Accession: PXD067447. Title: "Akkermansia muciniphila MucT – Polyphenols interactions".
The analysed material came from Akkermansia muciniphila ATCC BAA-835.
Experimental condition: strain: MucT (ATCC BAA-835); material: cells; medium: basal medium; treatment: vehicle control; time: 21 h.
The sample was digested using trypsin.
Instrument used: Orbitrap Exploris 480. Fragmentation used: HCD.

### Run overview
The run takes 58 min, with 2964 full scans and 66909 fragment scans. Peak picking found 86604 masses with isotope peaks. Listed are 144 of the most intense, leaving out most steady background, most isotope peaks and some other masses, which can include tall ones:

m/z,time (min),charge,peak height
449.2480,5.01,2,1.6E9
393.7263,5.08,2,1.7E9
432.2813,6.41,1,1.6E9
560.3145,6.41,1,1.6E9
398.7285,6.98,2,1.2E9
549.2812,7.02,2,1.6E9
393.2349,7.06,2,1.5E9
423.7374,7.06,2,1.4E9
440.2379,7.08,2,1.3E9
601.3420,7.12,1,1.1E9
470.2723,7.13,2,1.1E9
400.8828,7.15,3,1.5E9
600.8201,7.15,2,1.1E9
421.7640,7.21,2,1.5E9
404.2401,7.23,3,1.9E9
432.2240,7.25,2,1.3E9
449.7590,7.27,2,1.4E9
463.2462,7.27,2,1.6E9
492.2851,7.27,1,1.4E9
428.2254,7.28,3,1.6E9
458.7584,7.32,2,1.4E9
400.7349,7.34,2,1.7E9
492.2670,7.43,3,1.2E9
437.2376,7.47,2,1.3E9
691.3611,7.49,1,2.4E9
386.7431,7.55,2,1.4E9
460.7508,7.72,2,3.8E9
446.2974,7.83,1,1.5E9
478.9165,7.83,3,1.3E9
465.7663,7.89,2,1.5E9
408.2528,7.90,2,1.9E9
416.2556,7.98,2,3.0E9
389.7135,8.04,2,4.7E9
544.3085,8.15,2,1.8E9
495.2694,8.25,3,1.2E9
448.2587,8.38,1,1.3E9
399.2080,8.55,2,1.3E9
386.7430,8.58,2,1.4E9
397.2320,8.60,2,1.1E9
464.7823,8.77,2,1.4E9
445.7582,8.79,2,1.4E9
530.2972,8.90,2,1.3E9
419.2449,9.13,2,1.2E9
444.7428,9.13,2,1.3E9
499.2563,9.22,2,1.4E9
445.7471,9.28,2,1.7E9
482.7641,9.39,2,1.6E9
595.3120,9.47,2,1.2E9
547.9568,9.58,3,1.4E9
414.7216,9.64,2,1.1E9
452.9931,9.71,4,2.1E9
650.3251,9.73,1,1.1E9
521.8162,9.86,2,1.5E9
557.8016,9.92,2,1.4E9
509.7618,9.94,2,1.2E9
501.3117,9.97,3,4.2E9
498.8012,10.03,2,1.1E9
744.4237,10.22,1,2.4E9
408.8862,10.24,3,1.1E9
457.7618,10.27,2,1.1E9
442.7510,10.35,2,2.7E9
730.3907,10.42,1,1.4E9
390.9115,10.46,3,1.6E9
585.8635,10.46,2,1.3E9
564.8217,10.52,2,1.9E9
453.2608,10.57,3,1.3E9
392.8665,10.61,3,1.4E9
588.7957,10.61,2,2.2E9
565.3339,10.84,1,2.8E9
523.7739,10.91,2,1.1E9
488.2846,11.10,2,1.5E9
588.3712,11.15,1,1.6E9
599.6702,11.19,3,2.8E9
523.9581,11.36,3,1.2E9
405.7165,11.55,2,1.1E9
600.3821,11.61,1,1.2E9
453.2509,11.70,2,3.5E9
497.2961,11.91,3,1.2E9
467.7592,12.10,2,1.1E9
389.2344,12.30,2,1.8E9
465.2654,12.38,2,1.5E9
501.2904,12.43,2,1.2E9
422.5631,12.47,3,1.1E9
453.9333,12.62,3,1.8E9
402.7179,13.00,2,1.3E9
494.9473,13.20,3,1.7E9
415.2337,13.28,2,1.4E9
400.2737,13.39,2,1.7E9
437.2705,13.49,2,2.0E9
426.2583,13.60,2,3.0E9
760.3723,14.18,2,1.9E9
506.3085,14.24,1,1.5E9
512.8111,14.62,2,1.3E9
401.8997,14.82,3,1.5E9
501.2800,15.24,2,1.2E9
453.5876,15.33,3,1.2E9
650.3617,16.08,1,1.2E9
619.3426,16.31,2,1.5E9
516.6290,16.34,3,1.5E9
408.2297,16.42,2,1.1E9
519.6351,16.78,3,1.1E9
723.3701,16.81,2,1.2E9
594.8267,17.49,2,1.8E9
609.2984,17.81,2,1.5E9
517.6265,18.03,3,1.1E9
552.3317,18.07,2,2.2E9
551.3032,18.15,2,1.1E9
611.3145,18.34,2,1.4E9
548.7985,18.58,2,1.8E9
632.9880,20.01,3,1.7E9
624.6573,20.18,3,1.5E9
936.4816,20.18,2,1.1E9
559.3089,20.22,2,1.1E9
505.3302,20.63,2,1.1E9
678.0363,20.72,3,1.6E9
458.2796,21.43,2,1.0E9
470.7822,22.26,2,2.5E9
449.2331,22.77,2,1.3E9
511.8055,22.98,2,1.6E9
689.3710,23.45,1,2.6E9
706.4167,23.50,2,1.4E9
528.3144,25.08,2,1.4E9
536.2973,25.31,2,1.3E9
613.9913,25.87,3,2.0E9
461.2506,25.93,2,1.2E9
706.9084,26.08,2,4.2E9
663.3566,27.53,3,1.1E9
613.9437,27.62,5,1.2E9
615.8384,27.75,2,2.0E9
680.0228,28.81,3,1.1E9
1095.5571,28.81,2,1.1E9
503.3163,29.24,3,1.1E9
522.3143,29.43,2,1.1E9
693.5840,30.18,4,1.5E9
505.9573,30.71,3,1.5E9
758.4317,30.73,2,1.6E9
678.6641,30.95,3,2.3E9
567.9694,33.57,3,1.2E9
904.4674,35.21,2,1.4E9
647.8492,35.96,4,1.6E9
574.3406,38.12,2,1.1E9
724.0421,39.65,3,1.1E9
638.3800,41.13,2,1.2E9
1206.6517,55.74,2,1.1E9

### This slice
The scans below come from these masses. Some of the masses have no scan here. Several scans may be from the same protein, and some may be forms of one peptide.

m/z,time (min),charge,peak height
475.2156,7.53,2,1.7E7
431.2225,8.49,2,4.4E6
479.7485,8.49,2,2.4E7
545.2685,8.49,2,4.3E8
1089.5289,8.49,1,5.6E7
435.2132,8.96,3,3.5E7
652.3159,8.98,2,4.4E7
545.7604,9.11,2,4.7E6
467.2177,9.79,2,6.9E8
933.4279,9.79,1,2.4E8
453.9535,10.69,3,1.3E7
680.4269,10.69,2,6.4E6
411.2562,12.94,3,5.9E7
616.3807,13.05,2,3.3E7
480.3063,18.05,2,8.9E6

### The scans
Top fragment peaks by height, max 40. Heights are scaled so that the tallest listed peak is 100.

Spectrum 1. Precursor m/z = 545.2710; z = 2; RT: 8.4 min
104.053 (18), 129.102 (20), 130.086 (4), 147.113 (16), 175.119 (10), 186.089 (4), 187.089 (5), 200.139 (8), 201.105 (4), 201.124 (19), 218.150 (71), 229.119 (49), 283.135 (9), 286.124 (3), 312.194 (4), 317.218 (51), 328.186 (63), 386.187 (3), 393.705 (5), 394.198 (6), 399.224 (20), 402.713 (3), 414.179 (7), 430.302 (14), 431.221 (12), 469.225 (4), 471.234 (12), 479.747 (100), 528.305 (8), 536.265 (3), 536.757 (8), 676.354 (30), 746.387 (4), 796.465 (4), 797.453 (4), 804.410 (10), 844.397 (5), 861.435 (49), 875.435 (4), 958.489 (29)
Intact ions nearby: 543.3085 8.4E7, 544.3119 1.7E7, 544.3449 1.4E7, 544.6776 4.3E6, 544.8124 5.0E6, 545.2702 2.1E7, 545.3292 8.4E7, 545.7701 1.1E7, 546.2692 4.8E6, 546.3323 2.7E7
Peak annotations:
  175.119 y1 +R
  676.354 y6
  804.410 y7 +Q
  402.713 y7 2+
  861.435 y8 +G
  431.221 y8 2+
  958.489 y9 +P
  479.747 y9 2+
  286.124 b3 +MPG
  414.179 b4 +Q
  394.198 y7-NH3 2+
  471.234 y9-NH3 2+
  201.105 a2
  386.187 a4
  536.265 p-H2O 2+
  536.757 p-NH3 2+
  186.089 internal GQ
  200.139 internal AK
  104.053 imm(M)
Rank 1: MPGQMGNAKR (prob. 99%)

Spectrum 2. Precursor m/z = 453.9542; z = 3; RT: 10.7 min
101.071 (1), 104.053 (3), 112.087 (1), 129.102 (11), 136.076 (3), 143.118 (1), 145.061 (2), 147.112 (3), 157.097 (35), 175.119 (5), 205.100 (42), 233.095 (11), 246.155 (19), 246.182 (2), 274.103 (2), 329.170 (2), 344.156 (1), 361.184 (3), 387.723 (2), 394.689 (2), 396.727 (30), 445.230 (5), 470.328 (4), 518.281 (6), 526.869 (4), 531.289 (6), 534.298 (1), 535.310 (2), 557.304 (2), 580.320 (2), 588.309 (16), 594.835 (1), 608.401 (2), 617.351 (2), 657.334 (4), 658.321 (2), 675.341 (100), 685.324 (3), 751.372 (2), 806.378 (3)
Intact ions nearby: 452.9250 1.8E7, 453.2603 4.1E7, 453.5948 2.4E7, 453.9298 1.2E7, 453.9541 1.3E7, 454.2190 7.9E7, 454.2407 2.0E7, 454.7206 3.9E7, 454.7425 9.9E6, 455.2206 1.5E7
Peak annotations:
  147.112 y1 +K
  470.328 y8 2+
  526.869 y9 2+ +L
  608.401 y10 2+ +Y
  145.061 b2 +GS
  129.102 y1-H2O
  112.087 imm(R-NH3)
  136.076 imm(Y)
Rank 1: GSYLVIRPAKKK (prob. 90%)
Probably mixed in: TMSGGIDAR, charge 2, m/z 454.22; its peaks: y1 175.119, b2 233.095, y2 246.155, y3 361.184, y5 531.289, y6 588.309, y7 675.341, y8 806.378

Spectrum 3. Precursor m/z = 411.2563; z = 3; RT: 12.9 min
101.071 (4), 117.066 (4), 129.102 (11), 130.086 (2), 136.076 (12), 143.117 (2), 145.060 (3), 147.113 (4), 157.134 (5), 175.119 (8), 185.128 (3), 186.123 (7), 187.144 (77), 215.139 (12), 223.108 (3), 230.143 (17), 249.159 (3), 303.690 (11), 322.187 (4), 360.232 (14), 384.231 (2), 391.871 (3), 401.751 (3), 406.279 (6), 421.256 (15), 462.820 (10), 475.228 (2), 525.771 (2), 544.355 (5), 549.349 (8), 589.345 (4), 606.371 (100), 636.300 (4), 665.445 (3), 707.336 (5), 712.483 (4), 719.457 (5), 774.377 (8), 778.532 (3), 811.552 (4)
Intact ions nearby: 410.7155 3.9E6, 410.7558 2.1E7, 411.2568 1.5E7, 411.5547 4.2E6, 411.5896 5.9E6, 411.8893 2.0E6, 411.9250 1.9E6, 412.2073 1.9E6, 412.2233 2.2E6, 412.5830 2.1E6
Relative to scan 2, this peptide measures about 128.09 Da lighter. Shared peaks include that scan's b2 and y1. Shifted by that mass, divided by the ion's charge: that scan's y8 2+ to 406.279 (y7 2+ here), y9 2+ to 462.820 (y8 2+ here), y10 2+ to 544.355 (y9 2+ here).
Peak annotations:
  147.113 y1 +K
  712.483 y6
  811.552 y7 +V
  406.279 y7 2+
  462.820 y8 2+ +L
  544.355 y9 2+ +Y
  145.060 b2 +GS
  129.102 y1-H2O
  130.086 y1-NH3
  117.066 a2
  136.076 imm(Y)
Rank 1: GSYLVIRPAKK (prob. 90%)
Probably mixed in: TLGKVFR, charge 2, m/z 410.76; its peaks: y1 175.119, b2 215.139, y2 322.187, y3 421.256, y4 549.349, y5 606.371, y6 719.457

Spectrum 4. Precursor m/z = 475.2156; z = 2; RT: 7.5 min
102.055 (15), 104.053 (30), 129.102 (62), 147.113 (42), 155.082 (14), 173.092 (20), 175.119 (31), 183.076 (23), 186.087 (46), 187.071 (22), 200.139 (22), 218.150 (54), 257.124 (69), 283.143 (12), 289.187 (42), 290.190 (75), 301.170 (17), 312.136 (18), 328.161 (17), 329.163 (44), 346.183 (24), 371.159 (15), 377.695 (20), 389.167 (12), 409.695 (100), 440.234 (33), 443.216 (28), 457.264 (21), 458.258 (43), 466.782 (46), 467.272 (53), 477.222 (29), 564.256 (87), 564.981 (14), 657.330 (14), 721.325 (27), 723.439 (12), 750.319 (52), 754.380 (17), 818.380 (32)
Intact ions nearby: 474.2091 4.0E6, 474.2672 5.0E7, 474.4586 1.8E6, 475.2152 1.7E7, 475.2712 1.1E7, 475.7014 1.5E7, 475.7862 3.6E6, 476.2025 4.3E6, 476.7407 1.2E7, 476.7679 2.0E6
Compared with scan 1, this peptide measures about 140.11 Da lighter. Shifted by that mass, divided by the ion's charge: scan 1's y8 to 721.325 (y7 here), y9 to 818.380 (y8 here), y9 2+ to 409.695 (y8 2+ here).
Peak annotations:
  147.113 y1 +K
  218.150 y2 +A
  721.325 y7
  818.380 y8 +P
  409.695 y8 2+
  129.102 y1-H2O
  200.139 y2-H2O
  657.330 y7-CH4SO
  754.380 y8-CH4SO
  377.695 y8-CH4SO 2+
  443.216 p-CH4SO 2+
  104.053 imm(M)
Rank 1: MPGQM[Oxidation]GNAK (prob. 98%)
Probably mixed in: EAGESMNGR, charge 2, m/z 475.70; its peaks: y1 175.119, y3 346.183, y4 477.222, y5 564.256, y7 750.319

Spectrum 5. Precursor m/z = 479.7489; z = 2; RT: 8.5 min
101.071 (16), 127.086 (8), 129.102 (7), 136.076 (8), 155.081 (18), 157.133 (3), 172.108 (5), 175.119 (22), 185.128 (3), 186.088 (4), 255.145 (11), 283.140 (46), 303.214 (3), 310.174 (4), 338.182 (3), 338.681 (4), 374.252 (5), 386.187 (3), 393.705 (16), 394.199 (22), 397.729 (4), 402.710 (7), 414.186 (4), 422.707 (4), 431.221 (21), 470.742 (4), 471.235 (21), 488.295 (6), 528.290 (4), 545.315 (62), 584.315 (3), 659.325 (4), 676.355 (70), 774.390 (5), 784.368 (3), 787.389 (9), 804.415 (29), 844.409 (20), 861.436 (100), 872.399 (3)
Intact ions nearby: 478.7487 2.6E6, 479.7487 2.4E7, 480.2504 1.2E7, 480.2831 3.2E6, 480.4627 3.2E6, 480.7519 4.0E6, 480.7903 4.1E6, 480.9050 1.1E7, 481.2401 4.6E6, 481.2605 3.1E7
Against scan 1, the neutral mass is about 131.04 Da lighter. The two peak together, so the shorter may have broken off the longer in the ion source. Shared peaks include that scan's y1, y6, y7, y7 2+, y8 and y8 2+. Moved by the same mass: that scan's b3 to 155.081 (b2 here), b4 to 283.140 (b3 here).
Peak annotations:
  175.119 y1 +R
  303.214 y2 +K
  374.252 y3 +A
  488.295 y4 +N
  545.315 y5 +G
  676.355 y6 +M
  338.681 y6 2+
  804.415 y7 +Q
  402.710 y7 2+
  861.436 y8 +G
  431.221 y8 2+
  155.081 b2 +PG
  283.140 b3 +Q
  528.290 y5-NH3
  659.325 y6-NH3
  787.389 y7-NH3
  394.199 y7-NH3 2+
  844.409 y8-NH3
  422.707 y8-NH3 2+
  127.086 a2
  255.145 a3
  470.742 p-H2O 2+
  471.235 p-NH3 2+
  186.088 internal GQ
  101.071 imm(Q)
Rank 1: PGQMGNAKR (prob. 99%)

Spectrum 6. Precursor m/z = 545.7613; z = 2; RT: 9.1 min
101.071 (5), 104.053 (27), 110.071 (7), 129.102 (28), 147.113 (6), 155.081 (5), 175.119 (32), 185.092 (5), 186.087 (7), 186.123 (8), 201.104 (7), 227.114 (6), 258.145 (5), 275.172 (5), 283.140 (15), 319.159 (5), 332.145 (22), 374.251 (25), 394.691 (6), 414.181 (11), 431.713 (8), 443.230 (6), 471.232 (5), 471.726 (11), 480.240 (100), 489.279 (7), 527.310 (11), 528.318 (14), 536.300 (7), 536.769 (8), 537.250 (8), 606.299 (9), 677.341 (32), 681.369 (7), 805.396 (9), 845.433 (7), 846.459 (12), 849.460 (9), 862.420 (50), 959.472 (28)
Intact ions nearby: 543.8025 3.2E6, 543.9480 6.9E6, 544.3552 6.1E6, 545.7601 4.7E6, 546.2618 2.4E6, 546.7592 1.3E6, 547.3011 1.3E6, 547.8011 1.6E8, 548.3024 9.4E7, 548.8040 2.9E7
Against scan 1, the neutral mass is about 0.98 Da heavier. Shared peaks include that scan's b4 and y1. Moved by the same mass, divided by the ion's charge: that scan's y6 to 677.341, y7 to 805.396, y8 to 862.420, y8 2+ to 431.713, y9 to 959.472.
Peak annotations:
  175.119 y1 +R
  374.251 y3 +AK
  489.279 y4 +N[Deamidated]
  677.341 y6 +MG
  805.396 y7 +Q
  862.420 y8 +G
  431.713 y8 2+
  959.472 y9 +P
  480.240 y9 2+
  414.181 b4
  394.691 y7-NH3 2+
  471.726 y9-NH3 2+
  201.104 a2
  537.250 p-NH3 2+
  155.081 internal PG
  186.087 internal GQ
  283.140 internal PGQ
  101.071 imm(Q)
  104.053 imm(M)
Rank 1: MPGQMGN[Deamidated]AKR (prob. 99%)

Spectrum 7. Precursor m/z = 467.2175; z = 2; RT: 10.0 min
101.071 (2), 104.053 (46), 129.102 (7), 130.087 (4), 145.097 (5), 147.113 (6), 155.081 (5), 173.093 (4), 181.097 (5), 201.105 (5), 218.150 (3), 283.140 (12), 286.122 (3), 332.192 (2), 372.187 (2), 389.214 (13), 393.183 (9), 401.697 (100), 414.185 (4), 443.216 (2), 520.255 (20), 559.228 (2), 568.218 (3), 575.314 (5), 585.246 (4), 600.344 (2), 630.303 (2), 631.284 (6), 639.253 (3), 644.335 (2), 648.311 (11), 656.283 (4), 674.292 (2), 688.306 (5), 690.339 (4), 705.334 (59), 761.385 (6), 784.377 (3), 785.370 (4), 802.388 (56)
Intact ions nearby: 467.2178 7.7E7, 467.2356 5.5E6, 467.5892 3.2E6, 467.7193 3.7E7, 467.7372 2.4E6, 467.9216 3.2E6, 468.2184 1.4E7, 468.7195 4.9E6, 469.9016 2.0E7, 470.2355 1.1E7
Relative to scan 4, this peptide measures about 16.00 Da lighter. Recurring here: that scan's y1 and y2. Moved by the same mass, divided by the ion's charge: that scan's y7 to 705.334, y8 to 802.388, y8 2+ to 401.697.
Peak annotations:
  147.113 y1 +K
  218.150 y2 +A
  332.192 y3 +N
  389.214 y4 +G
  520.255 y5 +M
  648.311 y6 +Q
  705.334 y7 +G
  802.388 y8 +P
  401.697 y8 2+
  286.122 b3 +MPG
  414.185 b4 +Q
  129.102 y1-H2O
  130.087 y1-NH3
  372.187 y4-NH3
  631.284 y6-NH3
  688.306 y7-NH3
  393.183 y8-NH3 2+
  201.105 a2
  155.081 internal PG
  283.140 internal PGQ
  585.246 internal PGQMGN
  101.071 imm(Q)
  104.053 imm(M)
Rank 1: MPGQMGNAK (prob. 99%)

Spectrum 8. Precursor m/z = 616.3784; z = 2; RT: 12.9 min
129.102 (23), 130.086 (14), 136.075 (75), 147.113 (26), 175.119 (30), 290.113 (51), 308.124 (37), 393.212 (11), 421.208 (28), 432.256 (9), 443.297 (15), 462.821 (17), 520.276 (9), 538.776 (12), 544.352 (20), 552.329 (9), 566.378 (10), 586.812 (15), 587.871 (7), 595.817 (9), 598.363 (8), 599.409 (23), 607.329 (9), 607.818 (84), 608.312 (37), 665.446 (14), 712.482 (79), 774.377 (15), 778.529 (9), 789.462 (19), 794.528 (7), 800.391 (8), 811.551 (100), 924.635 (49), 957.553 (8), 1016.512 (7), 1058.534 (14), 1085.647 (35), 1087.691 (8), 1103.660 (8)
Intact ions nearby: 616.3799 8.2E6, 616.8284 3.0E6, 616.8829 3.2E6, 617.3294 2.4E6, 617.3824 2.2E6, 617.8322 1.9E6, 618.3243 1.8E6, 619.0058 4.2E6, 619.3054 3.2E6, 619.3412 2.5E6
The same neutral mass as scan 3, at another charge and at about the same time. The peaks in common include scan 3's y1, y6, y7, y8 2+ and y9 2+.
Peak annotations:
  147.113 y1 +K
  443.297 y4 +PAK
  712.482 y6 +IR
  811.551 y7 +V
  924.635 y8 +L
  462.821 y8 2+
  1087.691 y9 +Y
  544.352 y9 2+
  587.871 y10 2+ +S
  308.124 b3 +GSY
  421.208 b4 +L
  520.276 b5 +V
  789.462 b7 +IR
  957.553 b9 +PA
  1085.647 b10 +K
  129.102 y1-H2O
  130.086 y1-NH3
  794.528 y7-NH3
  290.113 b3-H2O
  393.212 a4
  136.075 imm(Y)
Rank 1: GSYLVIRPAKK (prob. 99%)

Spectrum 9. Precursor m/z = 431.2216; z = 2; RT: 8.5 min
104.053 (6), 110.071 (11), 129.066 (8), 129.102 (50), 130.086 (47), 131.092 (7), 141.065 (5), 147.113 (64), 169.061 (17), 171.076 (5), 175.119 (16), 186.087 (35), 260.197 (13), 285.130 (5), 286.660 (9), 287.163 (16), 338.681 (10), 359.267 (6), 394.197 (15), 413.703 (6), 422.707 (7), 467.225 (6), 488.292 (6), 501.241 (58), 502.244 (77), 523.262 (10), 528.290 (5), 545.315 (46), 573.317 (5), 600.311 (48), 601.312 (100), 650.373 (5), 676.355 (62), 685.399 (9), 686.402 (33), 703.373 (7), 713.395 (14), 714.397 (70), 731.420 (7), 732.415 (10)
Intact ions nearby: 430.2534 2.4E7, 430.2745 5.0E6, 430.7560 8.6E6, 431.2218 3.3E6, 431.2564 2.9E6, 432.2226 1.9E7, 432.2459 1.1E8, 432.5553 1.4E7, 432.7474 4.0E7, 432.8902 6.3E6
Against scan 5, this peptide measures about 97.05 Da lighter. The two peak together, so the shorter may have broken off the longer in the ion source. Shared peaks include scan 5's y1, y4, y5, y6 and y6 2+. Shifted by that mass: that scan's b3 to 186.087 (b2 here).
Peak annotations:
  175.119 y1 +R
  488.292 y4 +NAK
  545.315 y5 +G
  676.355 y6 +M
  338.681 y6 2+
  186.087 b2 +GQ
  528.290 y5-NH3
  394.197 y7-NH3 2+
  169.061 b2-NH3
  422.707 p-NH3 2+
  104.053 imm(M)
Rank 1: GQMGNAKR (prob. 98%)

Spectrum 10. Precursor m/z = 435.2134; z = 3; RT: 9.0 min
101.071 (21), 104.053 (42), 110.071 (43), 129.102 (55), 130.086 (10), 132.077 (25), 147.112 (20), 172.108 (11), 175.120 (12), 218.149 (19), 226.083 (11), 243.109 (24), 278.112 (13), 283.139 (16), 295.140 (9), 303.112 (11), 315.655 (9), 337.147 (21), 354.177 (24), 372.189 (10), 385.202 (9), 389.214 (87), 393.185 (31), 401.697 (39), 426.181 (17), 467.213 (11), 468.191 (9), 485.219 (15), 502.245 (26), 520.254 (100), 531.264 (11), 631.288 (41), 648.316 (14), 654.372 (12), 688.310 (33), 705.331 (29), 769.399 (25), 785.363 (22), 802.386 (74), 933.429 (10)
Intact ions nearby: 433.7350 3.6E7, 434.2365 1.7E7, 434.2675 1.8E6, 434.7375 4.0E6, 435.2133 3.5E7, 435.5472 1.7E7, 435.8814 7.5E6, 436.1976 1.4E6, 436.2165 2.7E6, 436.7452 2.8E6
Compared with scan 7, this peptide measures about 370.20 Da heavier. Shared peaks include that scan's y1, y2, y4, y5, y6, y7, y8 and y8 2+.
Peak annotations:
  147.112 y1 +K
  218.149 y2 +A
  389.214 y4 +GN
  520.254 y5 +M
  648.316 y6 +Q
  705.331 y7 +G
  802.386 y8 +P
  401.697 y8 2+
  933.429 y9 +M
  467.213 y9 2+
  531.264 y10 2+ +K
  243.109 b2 +NQ
  502.245 b4 +KM
  129.102 y1-H2O
  130.086 y1-NH3
  372.189 y4-NH3
  631.288 y6-NH3
  688.310 y7-NH3
  785.363 y8-NH3
  393.185 y8-NH3 2+
  226.083 b2-NH3
  354.177 b3-NH3
  485.219 b4-NH3
  283.139 internal PGQ
  303.112 internal MGN
  101.071 imm(Q)
  104.053 imm(M)
Rank 1: NQKMPGQMGNAK (prob. 99%)

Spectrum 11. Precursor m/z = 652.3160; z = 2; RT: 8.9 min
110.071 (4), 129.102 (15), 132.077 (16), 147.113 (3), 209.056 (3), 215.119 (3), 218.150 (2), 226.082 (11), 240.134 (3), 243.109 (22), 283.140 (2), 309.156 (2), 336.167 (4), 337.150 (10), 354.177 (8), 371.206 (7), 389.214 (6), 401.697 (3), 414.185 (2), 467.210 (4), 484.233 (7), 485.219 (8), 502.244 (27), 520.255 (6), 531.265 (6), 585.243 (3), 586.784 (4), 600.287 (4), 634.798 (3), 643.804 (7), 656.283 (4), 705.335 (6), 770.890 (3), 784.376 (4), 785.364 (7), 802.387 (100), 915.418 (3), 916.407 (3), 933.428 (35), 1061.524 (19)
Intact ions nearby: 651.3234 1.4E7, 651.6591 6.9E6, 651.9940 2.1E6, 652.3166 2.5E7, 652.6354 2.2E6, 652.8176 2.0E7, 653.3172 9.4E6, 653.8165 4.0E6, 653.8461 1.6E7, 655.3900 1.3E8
The same neutral mass as scan 10, at another charge and at about the same time. Shared peaks include scan 10's y2, y4, y5, y7, y8, y8 2+, y9 and y10 2+.
Peak annotations:
  147.113 y1 +K
  218.150 y2 +A
  389.214 y4 +GN
  520.255 y5 +M
  705.335 y7 +GQ
  802.387 y8 +P
  401.697 y8 2+
  933.428 y9 +M
  1061.524 y10 +K
  531.265 y10 2+
  243.109 b2 +NQ
  371.206 b3 +K
  502.244 b4 +M
  784.376 b7 +PGQ
  915.418 b8 +M
  129.102 y1-H2O
  785.364 y8-NH3
  916.407 y9-NH3
  586.784 y11-NH3 2+
  226.082 b2-NH3
  354.177 b3-NH3
  484.233 b4-H2O
  485.219 b4-NH3
  643.804 p-NH3 2+
  283.140 internal PGQ
  585.243 internal PGQMGN
Rank 1: NQKMPGQMGNAK (prob. 99%)

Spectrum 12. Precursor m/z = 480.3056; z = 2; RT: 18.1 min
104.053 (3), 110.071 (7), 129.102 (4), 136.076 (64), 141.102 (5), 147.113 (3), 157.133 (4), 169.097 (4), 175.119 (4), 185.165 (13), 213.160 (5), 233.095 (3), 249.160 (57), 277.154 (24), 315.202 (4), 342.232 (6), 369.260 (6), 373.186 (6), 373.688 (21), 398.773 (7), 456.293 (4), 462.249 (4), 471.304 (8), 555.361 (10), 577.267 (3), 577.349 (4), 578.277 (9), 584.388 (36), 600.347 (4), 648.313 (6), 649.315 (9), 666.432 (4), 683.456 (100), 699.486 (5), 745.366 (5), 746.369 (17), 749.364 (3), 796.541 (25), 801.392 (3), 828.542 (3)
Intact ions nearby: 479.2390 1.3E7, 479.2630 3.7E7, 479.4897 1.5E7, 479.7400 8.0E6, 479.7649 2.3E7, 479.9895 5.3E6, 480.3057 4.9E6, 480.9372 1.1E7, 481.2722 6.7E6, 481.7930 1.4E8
Peak annotations:
  147.113 y1 +K
  315.202 y3 +PA
  471.304 y4 +R
  584.388 y5 +I
  683.456 y6 +V
  342.232 y6 2+
  796.541 y7 +L
  398.773 y7 2+
  277.154 b2 +YL
  129.102 y1-H2O
  666.432 y6-NH3
  249.160 a2
  141.102 internal PA-CO
  169.097 internal PA
  185.165 internal LV-CO
  213.160 internal LV
  369.260 internal VIR
  136.076 imm(Y)
Rank 1: YLVIRPAK (prob. 99%)

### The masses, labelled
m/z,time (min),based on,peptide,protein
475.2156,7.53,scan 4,MPGQM[Oxidation]GNAK,rplC
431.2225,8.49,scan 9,GQMGNAKR,rplC
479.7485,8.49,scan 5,PGQMGNAKR,rplC
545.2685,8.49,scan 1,MPGQMGNAKR,rplC
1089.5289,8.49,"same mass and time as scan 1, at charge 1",MPGQMGNAKR,rplC
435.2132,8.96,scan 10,NQKMPGQMGNAK,rplC
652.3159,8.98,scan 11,NQKMPGQMGNAK,rplC
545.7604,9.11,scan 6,MPGQMGN[Deamidated]AKR,rplC
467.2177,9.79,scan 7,MPGQMGNAK,rplC
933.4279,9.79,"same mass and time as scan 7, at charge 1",MPGQMGNAK,rplC
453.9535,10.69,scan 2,GSYLVIRPAKKK,rplC
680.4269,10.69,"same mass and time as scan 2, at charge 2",GSYLVIRPAKKK,rplC
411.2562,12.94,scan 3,GSYLVIRPAKK,rplC
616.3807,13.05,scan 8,GSYLVIRPAKK,rplC
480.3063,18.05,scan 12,YLVIRPAK,rplC

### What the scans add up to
- Scans 1, 2, 3, 4, 5, 6, 7, 8, 9, 10, 11 and 12: 8 peptides of Large ribosomal subunit protein uL3 (rplC, B2UMU0). These scans cover residues 160-172 and 200-211 of its 211 residues.